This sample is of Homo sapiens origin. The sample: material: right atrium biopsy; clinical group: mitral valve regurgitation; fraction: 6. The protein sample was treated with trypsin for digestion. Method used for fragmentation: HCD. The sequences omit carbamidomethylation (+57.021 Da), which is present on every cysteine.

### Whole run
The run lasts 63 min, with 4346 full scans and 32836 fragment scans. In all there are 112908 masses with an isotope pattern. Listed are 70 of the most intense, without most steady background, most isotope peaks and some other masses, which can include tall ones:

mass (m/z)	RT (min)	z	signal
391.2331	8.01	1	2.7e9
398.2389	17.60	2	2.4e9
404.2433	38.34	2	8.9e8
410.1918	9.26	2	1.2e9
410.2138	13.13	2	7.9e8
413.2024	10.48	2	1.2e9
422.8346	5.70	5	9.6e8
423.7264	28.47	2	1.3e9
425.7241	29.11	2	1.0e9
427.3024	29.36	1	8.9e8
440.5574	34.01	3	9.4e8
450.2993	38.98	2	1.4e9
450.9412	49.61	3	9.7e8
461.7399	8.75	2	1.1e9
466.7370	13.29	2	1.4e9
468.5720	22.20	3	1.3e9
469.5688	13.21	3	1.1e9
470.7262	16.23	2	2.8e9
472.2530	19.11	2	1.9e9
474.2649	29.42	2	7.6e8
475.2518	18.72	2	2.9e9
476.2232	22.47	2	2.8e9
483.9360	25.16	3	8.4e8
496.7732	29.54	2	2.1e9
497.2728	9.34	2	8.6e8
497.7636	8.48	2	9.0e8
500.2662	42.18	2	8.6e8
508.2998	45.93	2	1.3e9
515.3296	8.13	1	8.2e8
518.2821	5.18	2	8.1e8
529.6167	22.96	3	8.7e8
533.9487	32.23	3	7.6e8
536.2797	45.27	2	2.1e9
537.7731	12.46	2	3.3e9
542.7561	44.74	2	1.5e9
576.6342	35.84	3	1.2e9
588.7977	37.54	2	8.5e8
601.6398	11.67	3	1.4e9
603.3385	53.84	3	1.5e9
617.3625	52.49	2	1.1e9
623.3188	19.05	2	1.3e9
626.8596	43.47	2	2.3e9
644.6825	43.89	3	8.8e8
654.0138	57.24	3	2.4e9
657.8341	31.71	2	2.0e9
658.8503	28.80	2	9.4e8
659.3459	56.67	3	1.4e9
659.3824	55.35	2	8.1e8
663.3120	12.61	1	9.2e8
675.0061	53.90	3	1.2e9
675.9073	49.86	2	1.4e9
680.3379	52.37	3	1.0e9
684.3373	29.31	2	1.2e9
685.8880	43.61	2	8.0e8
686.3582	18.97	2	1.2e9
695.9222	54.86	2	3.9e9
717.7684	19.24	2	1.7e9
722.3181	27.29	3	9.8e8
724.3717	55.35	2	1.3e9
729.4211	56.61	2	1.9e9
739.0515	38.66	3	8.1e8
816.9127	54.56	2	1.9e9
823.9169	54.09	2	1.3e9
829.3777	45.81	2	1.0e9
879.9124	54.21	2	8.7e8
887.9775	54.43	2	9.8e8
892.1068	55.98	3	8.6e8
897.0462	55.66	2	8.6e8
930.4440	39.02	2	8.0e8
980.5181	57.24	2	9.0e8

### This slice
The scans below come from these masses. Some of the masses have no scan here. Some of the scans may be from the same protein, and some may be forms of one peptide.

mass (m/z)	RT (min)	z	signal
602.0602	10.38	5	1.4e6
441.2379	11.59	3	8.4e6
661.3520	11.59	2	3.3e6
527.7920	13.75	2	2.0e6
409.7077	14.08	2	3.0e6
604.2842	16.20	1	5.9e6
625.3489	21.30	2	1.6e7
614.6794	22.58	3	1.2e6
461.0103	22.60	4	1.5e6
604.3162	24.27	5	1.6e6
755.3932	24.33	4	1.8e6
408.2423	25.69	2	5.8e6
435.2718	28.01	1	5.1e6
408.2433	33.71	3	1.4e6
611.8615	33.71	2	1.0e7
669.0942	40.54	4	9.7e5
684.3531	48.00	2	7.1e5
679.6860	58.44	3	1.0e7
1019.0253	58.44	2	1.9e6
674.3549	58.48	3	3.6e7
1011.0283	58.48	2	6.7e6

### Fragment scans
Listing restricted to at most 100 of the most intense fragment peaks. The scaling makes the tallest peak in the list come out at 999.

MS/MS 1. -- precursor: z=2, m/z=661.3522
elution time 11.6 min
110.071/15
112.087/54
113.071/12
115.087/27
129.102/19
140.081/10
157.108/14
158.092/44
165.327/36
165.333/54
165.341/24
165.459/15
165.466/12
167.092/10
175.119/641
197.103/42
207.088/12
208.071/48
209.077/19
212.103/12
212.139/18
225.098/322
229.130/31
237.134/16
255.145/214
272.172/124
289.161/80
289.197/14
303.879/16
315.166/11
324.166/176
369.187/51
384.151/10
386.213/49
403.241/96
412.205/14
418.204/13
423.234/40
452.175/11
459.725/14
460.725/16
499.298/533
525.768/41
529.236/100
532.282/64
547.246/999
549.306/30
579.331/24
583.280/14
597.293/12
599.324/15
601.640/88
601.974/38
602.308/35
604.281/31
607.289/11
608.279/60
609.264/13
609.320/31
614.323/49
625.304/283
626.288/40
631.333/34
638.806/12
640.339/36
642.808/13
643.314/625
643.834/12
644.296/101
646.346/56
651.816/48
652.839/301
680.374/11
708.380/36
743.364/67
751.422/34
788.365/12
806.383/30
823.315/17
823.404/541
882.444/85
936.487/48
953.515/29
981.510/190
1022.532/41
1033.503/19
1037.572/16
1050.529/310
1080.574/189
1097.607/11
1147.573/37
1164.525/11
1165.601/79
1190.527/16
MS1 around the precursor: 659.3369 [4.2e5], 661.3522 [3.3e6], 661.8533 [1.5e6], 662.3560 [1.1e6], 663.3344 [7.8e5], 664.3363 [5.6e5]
Putative IDs: {"SHVVREDLNPR": "99%"}
Peak annotations:
110.071	H immonium
112.087	R-NH3 immonium
157.108	y1-H2O+
158.092	y1-NH3+
175.119	y1+
197.103	a2+
207.088	b2-H2O+
212.103	int(NP)
225.098	b2+
237.134	int(HV)
255.145	y2-NH3+
272.172	y2+
324.166	b3+
369.187	y3-NH3+
386.213	y3+
412.205	b7++
423.234	b4+
499.298	y4+
525.768	b9++
549.306	y9++
579.331	b5+
597.293	y5-NH3+
609.320	y10-NH3++
614.323	y5+
652.839	precursor-NH3++
708.380	b6+
743.364	y6+
806.383	b7-NH3+
823.404	b7+
882.444	y7-NH3+
936.487	b8+
981.510	y8-NH3+
1022.532	a9+
1033.503	b9-NH3+
1050.529	b9+
1080.574	y9-NH3+
1097.607	y9+
1147.573	b10+

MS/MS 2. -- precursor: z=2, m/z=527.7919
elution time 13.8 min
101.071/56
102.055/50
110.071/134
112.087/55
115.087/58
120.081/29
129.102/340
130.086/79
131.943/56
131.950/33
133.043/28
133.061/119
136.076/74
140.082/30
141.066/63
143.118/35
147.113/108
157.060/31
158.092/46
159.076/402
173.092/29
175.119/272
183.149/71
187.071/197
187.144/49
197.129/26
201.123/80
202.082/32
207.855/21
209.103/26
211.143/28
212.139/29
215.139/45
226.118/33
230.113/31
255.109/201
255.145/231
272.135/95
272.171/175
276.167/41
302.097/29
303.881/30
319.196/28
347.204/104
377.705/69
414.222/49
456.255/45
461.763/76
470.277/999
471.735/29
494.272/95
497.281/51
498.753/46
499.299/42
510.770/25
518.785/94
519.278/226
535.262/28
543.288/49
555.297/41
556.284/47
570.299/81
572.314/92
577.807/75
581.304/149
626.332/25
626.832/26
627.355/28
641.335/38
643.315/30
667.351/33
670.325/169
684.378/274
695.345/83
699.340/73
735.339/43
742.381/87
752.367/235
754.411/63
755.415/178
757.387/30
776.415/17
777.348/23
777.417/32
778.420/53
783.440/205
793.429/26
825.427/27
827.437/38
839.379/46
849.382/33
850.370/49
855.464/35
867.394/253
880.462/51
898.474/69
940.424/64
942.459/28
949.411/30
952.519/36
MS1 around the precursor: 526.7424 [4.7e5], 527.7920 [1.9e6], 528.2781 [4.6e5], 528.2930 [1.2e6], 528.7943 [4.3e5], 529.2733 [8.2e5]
Putative IDs: {"DRVGQNLPR": "99%"}
Peak annotations:
101.071	Q immonium
112.087	R-NH3 immonium
158.092	y1-NH3+
175.119	y1+
255.109	b2-NH3+
255.145	y2-NH3+
272.135	b2+
272.171	y2+
461.763	y8-NH3++
470.277	y8++
499.299	y4+
518.785	precursor-H2O++
519.278	precursor-NH3++
556.284	b5+
627.355	y5+
667.351	y6-NH3+
670.325	b6+
684.378	y6+
783.440	y7+
880.462	b8+

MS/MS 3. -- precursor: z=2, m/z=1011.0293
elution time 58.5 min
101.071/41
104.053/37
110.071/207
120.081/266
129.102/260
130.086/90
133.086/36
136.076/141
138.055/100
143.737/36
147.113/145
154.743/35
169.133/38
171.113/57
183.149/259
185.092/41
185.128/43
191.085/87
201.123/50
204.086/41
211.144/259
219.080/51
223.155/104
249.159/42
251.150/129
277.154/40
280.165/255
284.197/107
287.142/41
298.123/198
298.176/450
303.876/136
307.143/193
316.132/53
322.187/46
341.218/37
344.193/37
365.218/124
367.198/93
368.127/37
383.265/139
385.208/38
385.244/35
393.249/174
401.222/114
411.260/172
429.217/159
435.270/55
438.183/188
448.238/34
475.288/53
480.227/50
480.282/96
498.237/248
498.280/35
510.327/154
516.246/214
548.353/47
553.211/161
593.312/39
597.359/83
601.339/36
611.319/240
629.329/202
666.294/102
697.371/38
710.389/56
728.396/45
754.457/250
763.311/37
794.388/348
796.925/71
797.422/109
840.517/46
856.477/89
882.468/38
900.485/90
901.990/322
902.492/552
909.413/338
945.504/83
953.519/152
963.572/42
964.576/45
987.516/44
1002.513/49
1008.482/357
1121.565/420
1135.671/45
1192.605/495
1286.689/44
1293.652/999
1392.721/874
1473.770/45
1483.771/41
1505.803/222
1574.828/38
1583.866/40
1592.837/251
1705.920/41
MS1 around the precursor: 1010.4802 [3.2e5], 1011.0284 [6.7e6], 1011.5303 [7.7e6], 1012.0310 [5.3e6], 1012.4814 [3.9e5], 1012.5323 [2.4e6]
Putative IDs: {"MSPLSIVTALVDKIDMCK": "99%"}
Peak annotations:
104.053	M immonium
129.102	y1-H2O+
130.086	y1-NH3+
147.113	y1+
183.149	int(PL-CO)
185.092	int(SP)
185.128	int(AL)
191.085	a2+
201.123	int(LS)
211.144	int(PL)
219.080	b2+
280.165	int(SPL-H2O)
284.197	int(ALV)
298.123	b3-H2O+
298.176	int(SPL)
307.143	y2+
316.132	b3+
385.208	int(SPLS)
385.244	int(IVTA)
401.222	a4+
411.260	int(PLSI)
429.217	b4+
438.183	y3+
498.237	b5-H2O+
510.327	int(PLSIV)
516.246	b5+
553.211	y4+
601.339	a6+
611.319	b6-H2O+
629.329	b6+
666.294	y5+
710.389	b7-H2O+
728.396	b7+
794.388	y6+
796.925	y14++
797.422	y14++ isotope
882.468	b9-H2O+
900.485	b9+
901.990	y16++
902.492	y16++ isotope
909.413	y7+
945.504	y17++
1002.513	precursor-NH3++
1008.482	y8+
1121.565	y9+
1192.605	y10+
1293.652	y11+
1392.721	y12+
1505.803	y13+
1574.828	y14-H2O+
1583.866	b15+
1592.837	y14+
1705.920	y15+

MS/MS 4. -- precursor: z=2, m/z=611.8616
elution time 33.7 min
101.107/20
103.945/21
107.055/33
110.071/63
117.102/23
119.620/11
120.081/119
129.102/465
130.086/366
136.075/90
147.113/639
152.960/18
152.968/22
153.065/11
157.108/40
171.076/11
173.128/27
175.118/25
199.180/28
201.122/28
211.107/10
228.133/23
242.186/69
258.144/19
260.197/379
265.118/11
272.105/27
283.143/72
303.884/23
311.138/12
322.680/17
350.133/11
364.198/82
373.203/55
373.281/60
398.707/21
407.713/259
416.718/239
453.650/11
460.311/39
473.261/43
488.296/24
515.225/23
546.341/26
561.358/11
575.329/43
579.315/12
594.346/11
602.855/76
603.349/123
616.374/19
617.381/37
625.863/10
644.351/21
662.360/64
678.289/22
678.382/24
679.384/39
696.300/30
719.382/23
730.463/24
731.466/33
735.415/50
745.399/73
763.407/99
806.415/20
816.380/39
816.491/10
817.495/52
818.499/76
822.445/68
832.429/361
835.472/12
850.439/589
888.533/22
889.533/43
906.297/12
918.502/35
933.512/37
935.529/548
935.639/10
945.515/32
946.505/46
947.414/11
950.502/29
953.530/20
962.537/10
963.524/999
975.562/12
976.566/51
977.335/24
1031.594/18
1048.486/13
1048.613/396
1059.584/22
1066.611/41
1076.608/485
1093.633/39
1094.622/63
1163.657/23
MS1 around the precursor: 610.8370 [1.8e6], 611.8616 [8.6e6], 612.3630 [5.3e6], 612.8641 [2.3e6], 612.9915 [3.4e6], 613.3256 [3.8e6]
Putative IDs: {"RIAFSSTSLLK": "99%"}
Peak annotations:
101.107	K immonium
120.081	F immonium
129.102	y1-H2O+
130.086	y1-NH3+
147.113	y1+
173.128	int(SL-CO)
201.122	int(SL)
242.186	y2-H2O+
260.197	y2+
322.680	b6-H2O++
373.203	b7-H2O++
373.281	y3+
416.718	b8-H2O++
460.311	y4+
473.261	b9-H2O++
488.296	b4+
561.358	y5+
575.329	b5+
602.855	precursor-H2O++
603.349	precursor-NH3++
644.351	b6-H2O+
662.360	b6+
735.415	a7+
745.399	b7-H2O+
763.407	b7+
822.445	a8+
832.429	b8-H2O+
850.439	b8+
935.529	a9+
945.515	b9-H2O+
946.505	b9-NH3+
953.530	y9+
963.524	b9+
1048.613	a10+
1059.584	b10-NH3+
1066.611	y10+
1076.608	b10+

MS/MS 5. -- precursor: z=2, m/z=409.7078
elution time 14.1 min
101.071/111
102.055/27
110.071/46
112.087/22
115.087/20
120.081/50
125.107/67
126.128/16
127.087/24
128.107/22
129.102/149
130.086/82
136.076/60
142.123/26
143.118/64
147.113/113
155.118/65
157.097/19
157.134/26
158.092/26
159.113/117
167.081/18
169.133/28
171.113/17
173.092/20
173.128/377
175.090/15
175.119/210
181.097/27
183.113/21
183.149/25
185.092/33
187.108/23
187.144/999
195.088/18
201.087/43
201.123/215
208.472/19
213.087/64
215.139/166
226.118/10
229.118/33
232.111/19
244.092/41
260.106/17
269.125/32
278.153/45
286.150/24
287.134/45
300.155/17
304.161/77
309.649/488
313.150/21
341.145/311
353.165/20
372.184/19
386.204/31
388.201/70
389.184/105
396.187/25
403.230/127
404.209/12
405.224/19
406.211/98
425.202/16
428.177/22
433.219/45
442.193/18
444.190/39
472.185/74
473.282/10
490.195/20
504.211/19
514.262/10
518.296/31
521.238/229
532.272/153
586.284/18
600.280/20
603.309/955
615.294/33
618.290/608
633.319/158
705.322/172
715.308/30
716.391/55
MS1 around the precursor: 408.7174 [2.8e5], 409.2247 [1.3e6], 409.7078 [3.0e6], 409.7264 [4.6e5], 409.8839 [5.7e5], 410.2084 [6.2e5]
Putative IDs: {"LSPDQMK": "99%"}
Peak annotations:
101.071	Q immonium
129.102	y1-H2O+
130.086	y1-NH3+
147.113	y1+
173.128	a2+
183.113	b2-H2O+
201.123	b2+
278.153	y2+
309.649	y5++
341.145	int(PDQ)
353.165	y6++
388.201	y3-H2O+
389.184	y3-NH3+
406.211	y3+
428.177	int(SPDQ)
472.185	int(PDQM)
504.211	y4-NH3+
521.238	y4+
600.280	y5-H2O+
618.290	y5+
705.322	y6+

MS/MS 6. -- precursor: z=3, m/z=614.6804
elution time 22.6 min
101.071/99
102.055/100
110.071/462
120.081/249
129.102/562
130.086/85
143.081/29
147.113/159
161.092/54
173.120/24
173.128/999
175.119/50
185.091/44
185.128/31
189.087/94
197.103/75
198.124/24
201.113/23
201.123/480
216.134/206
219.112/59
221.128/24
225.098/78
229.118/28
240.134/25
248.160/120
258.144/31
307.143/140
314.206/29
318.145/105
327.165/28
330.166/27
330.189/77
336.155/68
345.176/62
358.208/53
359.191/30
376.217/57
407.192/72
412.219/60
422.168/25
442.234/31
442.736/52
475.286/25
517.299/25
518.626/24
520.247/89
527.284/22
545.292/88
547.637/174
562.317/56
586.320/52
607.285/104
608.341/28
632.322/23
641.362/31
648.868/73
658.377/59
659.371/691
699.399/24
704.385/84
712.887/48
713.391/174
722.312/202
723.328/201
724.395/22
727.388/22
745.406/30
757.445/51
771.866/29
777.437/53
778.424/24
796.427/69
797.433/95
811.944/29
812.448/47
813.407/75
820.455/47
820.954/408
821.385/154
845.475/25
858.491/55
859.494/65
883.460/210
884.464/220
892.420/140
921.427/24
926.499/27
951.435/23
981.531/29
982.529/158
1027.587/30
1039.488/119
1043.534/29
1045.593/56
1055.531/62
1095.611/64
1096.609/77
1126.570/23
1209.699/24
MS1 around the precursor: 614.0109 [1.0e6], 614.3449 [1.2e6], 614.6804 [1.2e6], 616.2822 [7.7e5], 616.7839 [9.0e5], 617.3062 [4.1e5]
Putative IDs: {"TVSKESLLVSHPSVQTK isolated at M+2": "99%"}
Peak annotations:
101.071	Q immonium
102.055	E immonium
110.071	H immonium
129.102	y1-H2O+
130.086	y1-NH3+
147.113	y1+
173.128	a2+
185.091	int(PS)
197.103	int(SH-CO)
198.124	int(SK-H2O)
201.123	b2+
216.134	int(SK)
225.098	int(SH)
240.134	int(KE-H2O)
248.160	y2+
258.144	int(KE)
314.206	int(SLL)
327.165	int(SKE-H2O)
330.166	int(ESL)
330.189	y6++
345.176	int(SKE)
358.208	y3-H2O+
359.191	y3-NH3+
376.217	y3+
412.219	int(PSVQ)
442.234	y8++
442.736	y8++ isotope
475.286	y4+
517.299	a5+
527.284	b5-H2O+
545.292	b5+
562.317	y5+
632.322	b6+
641.362	y6-H2O+
659.371	y6+
712.887	y13++
713.391	y13++ isotope
724.395	b14-NH3++
745.406	b7+
778.424	y7-H2O+
796.427	y7+
797.433	y7+ isotope
811.944	y15-NH3++
812.448	y15-NH3++ isotope
820.455	y15++
820.954	y15++ isotope
858.491	b8+
859.494	b8+ isotope
883.460	y8+
884.464	y8+ isotope
982.529	y9+
1095.611	y10+
1096.609	y10+ isotope

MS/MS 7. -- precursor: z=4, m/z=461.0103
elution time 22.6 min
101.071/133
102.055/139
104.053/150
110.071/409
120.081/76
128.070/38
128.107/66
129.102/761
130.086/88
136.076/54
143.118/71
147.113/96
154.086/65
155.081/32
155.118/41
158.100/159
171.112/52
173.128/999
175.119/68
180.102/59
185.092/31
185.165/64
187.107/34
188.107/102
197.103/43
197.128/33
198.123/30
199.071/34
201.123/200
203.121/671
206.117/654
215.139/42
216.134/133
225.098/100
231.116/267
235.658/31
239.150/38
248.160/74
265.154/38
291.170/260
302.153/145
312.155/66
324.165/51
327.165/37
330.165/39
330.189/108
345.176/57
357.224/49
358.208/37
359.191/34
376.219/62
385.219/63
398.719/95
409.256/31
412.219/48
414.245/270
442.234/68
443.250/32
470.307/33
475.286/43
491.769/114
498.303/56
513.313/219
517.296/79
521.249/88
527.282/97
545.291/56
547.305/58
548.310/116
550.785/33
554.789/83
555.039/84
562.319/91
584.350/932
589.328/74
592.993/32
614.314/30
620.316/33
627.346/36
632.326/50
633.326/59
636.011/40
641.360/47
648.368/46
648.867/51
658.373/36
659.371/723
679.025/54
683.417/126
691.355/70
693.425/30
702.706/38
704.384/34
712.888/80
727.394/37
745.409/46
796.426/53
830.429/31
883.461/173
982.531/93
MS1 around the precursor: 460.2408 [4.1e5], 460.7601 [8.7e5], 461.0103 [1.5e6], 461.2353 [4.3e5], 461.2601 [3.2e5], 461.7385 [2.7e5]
Putative IDs: {"TVSKESLLVSHPSVQTK isolated at M+1": "99%"}
Peak annotations:
101.071	Q immonium
102.055	E immonium
110.071	H immonium
129.102	y1-H2O+
130.086	y1-NH3+
147.113	y1+
173.128	a2+
180.102	y3-NH3++
201.123	b2+
248.160	y2+
312.155	int(ESL-H2O)
324.165	int(VSH)
327.165	int(SKE-H2O)
330.165	int(ESL)
330.189	y6++
345.176	int(SKE)
358.208	y3-H2O+
359.191	y3-NH3+
376.219	y3+
398.719	y7++
412.219	int(PSVQ)
442.234	y8++
443.250	int(ESLL)
475.286	y4+
491.769	y9++
517.296	a5+
527.282	b5-H2O+
545.291	b5+
547.305	y15+++
548.310	y10++
562.319	y5+
614.314	b6-H2O+
632.326	b6+
633.326	b6+ isotope
641.360	y6-H2O+
648.368	y12++
648.867	y12++ isotope
659.371	y6+
712.888	y13++
727.394	b7-H2O+
745.409	b7+
796.426	y7+
883.461	y8+
982.531	y9+

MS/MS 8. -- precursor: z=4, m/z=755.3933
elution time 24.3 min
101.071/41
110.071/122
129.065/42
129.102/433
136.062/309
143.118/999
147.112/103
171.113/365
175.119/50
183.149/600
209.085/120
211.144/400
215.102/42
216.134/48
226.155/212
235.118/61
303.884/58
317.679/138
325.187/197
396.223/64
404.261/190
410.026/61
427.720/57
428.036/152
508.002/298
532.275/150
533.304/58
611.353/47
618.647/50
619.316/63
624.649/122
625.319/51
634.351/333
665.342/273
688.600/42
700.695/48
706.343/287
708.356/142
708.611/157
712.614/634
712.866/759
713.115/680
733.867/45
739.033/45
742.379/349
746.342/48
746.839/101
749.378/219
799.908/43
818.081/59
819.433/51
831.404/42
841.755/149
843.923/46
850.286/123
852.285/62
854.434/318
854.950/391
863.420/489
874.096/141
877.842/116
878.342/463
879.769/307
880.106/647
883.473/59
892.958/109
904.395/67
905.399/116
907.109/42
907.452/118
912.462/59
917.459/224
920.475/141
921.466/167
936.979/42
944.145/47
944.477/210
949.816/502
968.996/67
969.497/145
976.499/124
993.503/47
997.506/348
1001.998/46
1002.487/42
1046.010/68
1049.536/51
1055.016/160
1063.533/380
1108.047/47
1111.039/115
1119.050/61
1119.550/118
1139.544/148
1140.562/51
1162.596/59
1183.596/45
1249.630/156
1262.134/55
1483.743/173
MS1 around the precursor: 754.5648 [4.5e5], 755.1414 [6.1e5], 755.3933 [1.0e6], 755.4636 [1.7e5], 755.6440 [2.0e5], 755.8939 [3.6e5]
Putative IDs: {"AVPLNASKQDGPMPKPHSVSLNDTETRK isolated at M+1": "99%"}
Peak annotations:
101.071	Q immonium
110.071	H immonium
129.102	y1-H2O+
143.118	a2+
147.112	y1+
171.113	b2+
183.149	int(PL-CO)
211.144	int(PL)
216.134	int(SK)
226.155	int(PK)
235.118	int(PH)
317.679	y5++
325.187	int(PLN)
396.223	int(PLNA)
404.261	y3+
532.275	y9++
533.304	y4+
611.353	int(PLNASK)
619.316	b18+++
625.319	y11++
634.351	y5+
665.342	y18+++
712.614	y26++++
712.866	y26++++ isotope
713.115	y26++++ 2nd isotope
733.867	y13-NH3++
742.379	y13++
749.378	y6+
818.081	y22+++
841.755	y23+++
854.950	y15++
863.420	y7+
879.769	y24+++
880.106	y24+++ isotope
917.459	y25+++
920.475	y16++
949.816	y26+++
968.996	y17++
969.497	b19-NH3++
976.499	y8+
997.506	y18++
1046.010	y19-H2O++
1055.016	y19++
1063.533	y9+
1119.050	y20++
1119.550	y20++ isotope
1162.596	y10+
1183.596	b23-H2O++
1249.630	y11+
1262.134	y23++
1483.743	y13+

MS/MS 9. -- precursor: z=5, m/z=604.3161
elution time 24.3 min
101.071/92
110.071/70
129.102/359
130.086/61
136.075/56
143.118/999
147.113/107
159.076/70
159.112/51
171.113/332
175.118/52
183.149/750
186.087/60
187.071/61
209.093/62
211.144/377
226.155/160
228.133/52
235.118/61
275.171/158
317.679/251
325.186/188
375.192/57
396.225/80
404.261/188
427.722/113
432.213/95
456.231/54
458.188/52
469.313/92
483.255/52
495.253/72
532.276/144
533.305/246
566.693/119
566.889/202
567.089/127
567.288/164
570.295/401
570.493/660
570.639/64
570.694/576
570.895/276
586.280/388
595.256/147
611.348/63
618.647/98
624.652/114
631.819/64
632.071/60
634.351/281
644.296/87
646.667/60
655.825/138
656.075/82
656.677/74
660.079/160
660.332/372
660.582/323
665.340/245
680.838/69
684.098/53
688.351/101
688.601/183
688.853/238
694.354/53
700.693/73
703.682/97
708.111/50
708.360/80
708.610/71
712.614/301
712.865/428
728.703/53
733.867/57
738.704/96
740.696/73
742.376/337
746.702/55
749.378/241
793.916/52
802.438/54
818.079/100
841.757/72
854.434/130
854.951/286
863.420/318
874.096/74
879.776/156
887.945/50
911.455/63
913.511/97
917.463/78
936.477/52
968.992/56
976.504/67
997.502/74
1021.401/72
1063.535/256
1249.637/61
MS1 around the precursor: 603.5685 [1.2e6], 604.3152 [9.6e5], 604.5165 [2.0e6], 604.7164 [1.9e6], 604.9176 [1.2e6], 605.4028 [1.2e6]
Putative IDs: {"AVPLNASKQDGPMPKPHSVSLNDTETRK": "99%"}
Peak annotations:
101.071	Q immonium
110.071	H immonium
129.102	y1-H2O+
130.086	y1-NH3+
143.118	a2+
147.113	y1+
171.113	b2+
317.679	y5++
325.186	int(PLN)
375.192	y6++
396.225	int(PLNA)
404.261	y3+
432.213	y7++
483.255	int(PLNAS)
495.253	y13+++
532.276	y9++
533.305	y4+
570.295	y26^5
570.493	y26^5 isotope
570.694	y26^5 2nd isotope
570.895	y26^5 3rd isotope
611.348	int(PLNASK)
634.351	y5+
665.340	y18+++
703.682	y19+++
733.867	y13-NH3++
742.376	y13++
749.378	y6+
818.079	y22+++
841.757	y23+++
854.951	y15++
863.420	y7+
879.776	y24+++
917.463	y25+++
968.992	y17++
976.504	y8+
997.502	y18++
1063.535	y9+
1249.637	y11+

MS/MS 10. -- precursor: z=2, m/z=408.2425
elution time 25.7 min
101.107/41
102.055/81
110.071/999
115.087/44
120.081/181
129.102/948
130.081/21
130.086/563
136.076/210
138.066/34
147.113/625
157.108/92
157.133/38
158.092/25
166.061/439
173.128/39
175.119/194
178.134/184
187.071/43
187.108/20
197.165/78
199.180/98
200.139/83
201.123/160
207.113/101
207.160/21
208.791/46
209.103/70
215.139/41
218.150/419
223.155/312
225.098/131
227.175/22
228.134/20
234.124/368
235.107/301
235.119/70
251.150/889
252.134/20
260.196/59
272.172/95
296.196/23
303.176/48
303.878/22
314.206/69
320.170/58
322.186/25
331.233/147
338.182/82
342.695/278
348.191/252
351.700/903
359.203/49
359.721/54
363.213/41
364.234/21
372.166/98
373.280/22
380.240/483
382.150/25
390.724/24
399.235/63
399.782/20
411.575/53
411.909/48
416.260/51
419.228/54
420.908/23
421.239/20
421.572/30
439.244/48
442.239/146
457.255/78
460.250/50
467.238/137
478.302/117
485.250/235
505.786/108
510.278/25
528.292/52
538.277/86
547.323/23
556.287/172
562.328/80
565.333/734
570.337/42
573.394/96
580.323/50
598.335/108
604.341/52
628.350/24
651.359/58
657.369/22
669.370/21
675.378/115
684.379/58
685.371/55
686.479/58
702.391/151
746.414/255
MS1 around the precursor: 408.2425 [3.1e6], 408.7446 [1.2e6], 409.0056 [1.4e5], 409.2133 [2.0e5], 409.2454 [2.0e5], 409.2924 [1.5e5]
Putative IDs: {"LHSFLAK": "99%"}
Peak annotations:
101.107	K immonium
110.071	H immonium
120.081	F immonium
129.102	y1-H2O+
130.086	y1-NH3+
147.113	y1+
200.139	y2-H2O+
201.123	y2-NH3+
207.113	int(SF-CO)
218.150	y2+
223.155	a2+
225.098	int(HS)
234.124	b4-H2O++
235.107	int(SF)
251.150	b2+
314.206	y3-NH3+
320.170	b3-H2O+
331.233	y3+
338.182	b3+
342.695	y6-H2O++
348.191	int(SFL)
351.700	y6++
372.166	int(HSF)
399.235	precursor-H2O++
419.228	int(SFLA)
457.255	a4+
467.238	b4-H2O+
478.302	y4+
485.250	b4+
547.323	y5-H2O+
565.333	y5+
570.337	a5+
580.323	b5-H2O+
598.335	b5+
651.359	b6-H2O+
669.370	b6+
684.379	y6-H2O+
685.371	y6-NH3+
702.391	y6+

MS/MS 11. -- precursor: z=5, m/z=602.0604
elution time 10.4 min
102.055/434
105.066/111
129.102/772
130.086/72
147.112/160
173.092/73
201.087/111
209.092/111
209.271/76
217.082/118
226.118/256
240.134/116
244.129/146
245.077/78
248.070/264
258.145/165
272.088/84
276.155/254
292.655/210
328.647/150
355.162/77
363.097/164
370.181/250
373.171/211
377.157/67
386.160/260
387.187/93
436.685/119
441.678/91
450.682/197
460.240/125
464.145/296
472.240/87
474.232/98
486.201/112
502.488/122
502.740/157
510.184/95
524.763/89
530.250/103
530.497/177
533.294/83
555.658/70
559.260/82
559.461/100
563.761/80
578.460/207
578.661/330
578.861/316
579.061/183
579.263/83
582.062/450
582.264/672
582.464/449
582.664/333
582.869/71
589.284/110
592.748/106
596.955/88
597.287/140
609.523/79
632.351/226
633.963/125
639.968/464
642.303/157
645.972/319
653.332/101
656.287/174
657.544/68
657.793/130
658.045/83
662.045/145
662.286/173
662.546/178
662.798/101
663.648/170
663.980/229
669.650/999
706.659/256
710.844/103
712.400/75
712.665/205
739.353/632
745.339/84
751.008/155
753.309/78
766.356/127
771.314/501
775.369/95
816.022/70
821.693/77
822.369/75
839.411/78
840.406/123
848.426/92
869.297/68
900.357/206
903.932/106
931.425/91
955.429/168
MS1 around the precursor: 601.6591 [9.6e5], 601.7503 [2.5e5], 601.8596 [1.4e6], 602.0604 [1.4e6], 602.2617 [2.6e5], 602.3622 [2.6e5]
Putative IDs: unidentified

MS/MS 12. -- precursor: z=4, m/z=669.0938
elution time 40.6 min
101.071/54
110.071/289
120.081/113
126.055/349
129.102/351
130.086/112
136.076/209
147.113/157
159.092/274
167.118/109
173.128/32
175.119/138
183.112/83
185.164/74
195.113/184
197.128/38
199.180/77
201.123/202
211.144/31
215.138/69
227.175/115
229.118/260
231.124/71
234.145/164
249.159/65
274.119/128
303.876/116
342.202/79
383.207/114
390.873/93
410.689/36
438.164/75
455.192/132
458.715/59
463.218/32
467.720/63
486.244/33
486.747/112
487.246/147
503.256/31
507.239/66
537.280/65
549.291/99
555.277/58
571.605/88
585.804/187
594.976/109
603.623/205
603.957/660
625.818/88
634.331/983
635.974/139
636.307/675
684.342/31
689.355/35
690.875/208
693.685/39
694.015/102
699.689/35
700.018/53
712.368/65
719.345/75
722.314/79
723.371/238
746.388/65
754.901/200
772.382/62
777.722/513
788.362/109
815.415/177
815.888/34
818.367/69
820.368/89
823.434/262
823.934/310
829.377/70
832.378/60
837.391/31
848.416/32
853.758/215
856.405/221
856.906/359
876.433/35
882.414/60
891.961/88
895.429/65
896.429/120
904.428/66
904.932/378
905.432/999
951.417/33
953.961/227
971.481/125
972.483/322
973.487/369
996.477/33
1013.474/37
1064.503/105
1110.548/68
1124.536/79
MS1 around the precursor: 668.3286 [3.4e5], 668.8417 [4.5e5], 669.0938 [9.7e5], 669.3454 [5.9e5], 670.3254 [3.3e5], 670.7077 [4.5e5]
Putative IDs: {"LDIYAQWHHQIPPPMSVRPSGSR isolated at M+1": "99%"}
Peak annotations:
101.071	Q immonium
110.071	H immonium
136.076	Y immonium
159.092	W immonium
167.118	int(PP-CO)
175.119	y1+
195.113	int(PP)
201.123	a2+
211.144	int(IP)
229.118	b2+
342.202	b3+
390.873	y11+++
463.218	int(DIYA)
503.256	y5+
537.280	y10++
549.291	y15+++
585.804	y11++
594.976	y16+++
625.818	y12-NH3++
634.331	y12++
690.875	y13++
699.689	y18+++
700.018	y18+++ isotope
723.371	y19+++
746.388	y14-NH3++
754.901	y14++
777.722	y20+++
815.415	y21+++
823.434	y15++
823.934	y15++ isotope
853.758	y22+++
891.961	y16++

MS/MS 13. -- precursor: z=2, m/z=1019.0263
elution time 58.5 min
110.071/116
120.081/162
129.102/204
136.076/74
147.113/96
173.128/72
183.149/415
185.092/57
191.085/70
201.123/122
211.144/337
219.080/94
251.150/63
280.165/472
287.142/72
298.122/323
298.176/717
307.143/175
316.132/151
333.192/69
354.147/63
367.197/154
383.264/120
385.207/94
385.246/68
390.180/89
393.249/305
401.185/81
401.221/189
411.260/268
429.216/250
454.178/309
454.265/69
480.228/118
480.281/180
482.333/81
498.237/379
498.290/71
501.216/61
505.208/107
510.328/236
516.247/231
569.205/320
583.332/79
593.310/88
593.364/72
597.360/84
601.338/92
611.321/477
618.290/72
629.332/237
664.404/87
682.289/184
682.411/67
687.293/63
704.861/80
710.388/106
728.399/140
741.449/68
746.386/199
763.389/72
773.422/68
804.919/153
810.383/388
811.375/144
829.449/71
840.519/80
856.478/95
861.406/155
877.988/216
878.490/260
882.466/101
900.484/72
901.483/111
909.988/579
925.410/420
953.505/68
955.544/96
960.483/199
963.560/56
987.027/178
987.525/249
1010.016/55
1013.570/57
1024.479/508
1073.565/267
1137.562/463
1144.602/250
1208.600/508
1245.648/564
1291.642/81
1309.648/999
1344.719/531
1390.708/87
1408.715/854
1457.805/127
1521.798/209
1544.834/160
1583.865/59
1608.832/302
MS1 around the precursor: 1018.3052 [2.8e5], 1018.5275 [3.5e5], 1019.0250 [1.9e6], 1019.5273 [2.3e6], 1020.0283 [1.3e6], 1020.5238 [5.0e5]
Compared with scan 3, the neutral mass is about 15.99 Da heavier. Recurring here: scan 3's b4+, b5+, b6+, b7+, b9+, b15+, y1+ and y2+. Moved by the same mass: that scan's y3+ to 454.178, y4+ to 569.205, y5+ to 682.289, y6+ to 810.383, y7+ to 925.410.
Putative IDs: {"MSPLSIVTALVDKIDM[Oxidation]CK": "99%"}
Peak annotations:
129.102	y1-H2O+
147.113	y1+
173.128	int(LS-CO)
183.149	int(PL-CO)
185.092	int(SP)
191.085	a2+
201.123	int(LS)
211.144	int(PL)
219.080	b2+
280.165	int(SPL-H2O)
298.122	b3-H2O+
298.176	int(SPL)
307.143	y2+
316.132	b3+
385.207	int(SPLS)
385.246	int(IVTA)
390.180	y3-CH4SO+
401.221	a4+
411.260	int(PLSI)
429.216	b4+
454.178	y3+
498.237	b5-H2O+
505.208	y4-CH4SO+
510.328	int(PLSIV)
516.247	b5+
569.205	y4+
601.338	a6+
611.321	b6-H2O+
618.290	y5-CH4SO+
629.332	b6+
682.289	y5+
704.861	y12++
710.388	b7-H2O+
728.399	b7+
746.386	y6-CH4SO+
804.919	y14++
810.383	y6+
829.449	b8+
861.406	y7-CH4SO+
877.988	y16-CH4SO++
878.490	y16-CH4SO++ isotope
882.466	b9-H2O+
900.484	b9+
901.483	y16-NH3++
909.988	y16++
925.410	y7+
953.505	y17++
960.483	y8-CH4SO+
987.027	precursor-CH4SO++
987.525	precursor-CH4SO++ isotope
1010.016	precursor-H2O++
1013.570	b10+
1024.479	y8+
1073.565	y9-CH4SO+
1137.562	y9+
1144.602	y10-CH4SO+
1208.600	y10+
1245.648	y11-CH4SO+
1291.642	y11-H2O+
1309.648	y11+
1344.719	y12-CH4SO+
1390.708	y12-H2O+
1408.715	y12+
1457.805	y13-CH4SO+
1521.798	y13+
1544.834	y14-CH4SO+
1583.865	b15+
1608.832	y14+

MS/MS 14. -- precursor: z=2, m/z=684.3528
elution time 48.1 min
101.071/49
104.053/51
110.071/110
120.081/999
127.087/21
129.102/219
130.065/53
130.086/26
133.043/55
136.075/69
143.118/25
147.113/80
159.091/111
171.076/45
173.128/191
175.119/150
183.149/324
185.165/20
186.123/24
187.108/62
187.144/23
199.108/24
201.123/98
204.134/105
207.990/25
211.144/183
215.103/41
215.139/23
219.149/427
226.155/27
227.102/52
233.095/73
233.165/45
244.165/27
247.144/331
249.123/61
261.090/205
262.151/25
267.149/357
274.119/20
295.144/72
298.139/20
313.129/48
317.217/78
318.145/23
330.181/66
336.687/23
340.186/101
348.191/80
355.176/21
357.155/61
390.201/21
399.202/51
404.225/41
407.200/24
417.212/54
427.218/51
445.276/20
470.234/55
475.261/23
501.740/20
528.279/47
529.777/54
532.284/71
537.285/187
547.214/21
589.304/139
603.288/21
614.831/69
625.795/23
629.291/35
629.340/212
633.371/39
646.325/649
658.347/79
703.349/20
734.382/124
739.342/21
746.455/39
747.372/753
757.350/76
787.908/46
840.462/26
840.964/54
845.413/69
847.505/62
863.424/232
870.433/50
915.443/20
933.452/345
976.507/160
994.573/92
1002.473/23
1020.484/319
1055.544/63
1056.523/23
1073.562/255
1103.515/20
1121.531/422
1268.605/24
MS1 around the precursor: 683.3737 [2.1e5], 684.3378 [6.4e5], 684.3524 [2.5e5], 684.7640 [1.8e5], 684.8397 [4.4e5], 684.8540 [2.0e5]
Putative IDs: {"FFPLESW[Oxidation]QIGK": "75%", "anything else": "25%"}
Peak annotations:
101.071	Q immonium
120.081	F immonium
129.102	y1-H2O+
130.086	y1-NH3+
147.113	y1+
159.091	W immonium
186.123	y2-H2O+
187.108	y2-NH3+
204.134	y2+
267.149	a2+
295.144	b2+
317.217	y3+
340.186	int(PLE)
427.218	int(PLES)
445.276	y4+
528.279	y9-H2O++
537.285	y9++
547.214	int(ESW[Oxidation]Q)
629.291	int(PLESW[Oxidation])
703.349	b6-H2O+
734.382	y6+
757.350	int(PLESW[Oxidation]Q)
845.413	y7-H2O+
863.424	y7+
976.507	y8+
1055.544	y9-H2O+
1073.562	y9+

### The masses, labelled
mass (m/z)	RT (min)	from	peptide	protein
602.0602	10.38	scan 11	unlabelled	-
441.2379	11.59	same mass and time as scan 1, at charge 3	SHVVREDLNPR	ESYT1
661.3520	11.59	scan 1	SHVVREDLNPR	ESYT1
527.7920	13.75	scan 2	DRVGQNLPR	AAR2
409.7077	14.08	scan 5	LSPDQMK	MYPN
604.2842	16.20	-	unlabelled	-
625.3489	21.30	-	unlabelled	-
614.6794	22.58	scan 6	TVSKESLLVSHPSVQTK isolated at M+2	MYPN
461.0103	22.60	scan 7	TVSKESLLVSHPSVQTK isolated at M+1	MYPN
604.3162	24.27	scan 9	AVPLNASKQDGPMPKPHSVSLNDTETRK	VAPA
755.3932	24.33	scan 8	AVPLNASKQDGPMPKPHSVSLNDTETRK isolated at M+1	VAPA
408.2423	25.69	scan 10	LHSFLAK	ACOT9
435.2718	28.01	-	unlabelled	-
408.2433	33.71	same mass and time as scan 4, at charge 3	RIAFSSTSLLK	ACOT9
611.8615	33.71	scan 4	RIAFSSTSLLK	ACOT9
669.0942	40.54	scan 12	LDIYAQWHHQIPPPMSVRPSGSR isolated at M+1	MYPN
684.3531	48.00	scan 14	FFPLESW[Oxidation]QIGK (uncertain)	DDT, if the peptide is right
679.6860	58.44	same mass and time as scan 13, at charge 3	MSPLSIVTALVDKIDM[Oxidation]CK	ACOT9
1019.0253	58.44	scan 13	MSPLSIVTALVDKIDM[Oxidation]CK	ACOT9
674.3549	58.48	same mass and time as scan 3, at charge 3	MSPLSIVTALVDKIDMCK	ACOT9
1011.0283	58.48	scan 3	MSPLSIVTALVDKIDMCK	ACOT9

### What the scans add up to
- Scans 3, 4, 10 and 13: 3 peptides of Acyl-coenzyme A thioesterase 9, mitochondrial (ACOT9, Q9Y305). These scans cover residues 67-73, 139-156 and 240-250 of its 439 residues.
- Scans 5, 6, 7 and 12: 3 peptides of Myopalladin (MYPN, Q86TC9). These scans cover residues 100-106, 757-773 and 1261-1283 of its 1320 residues.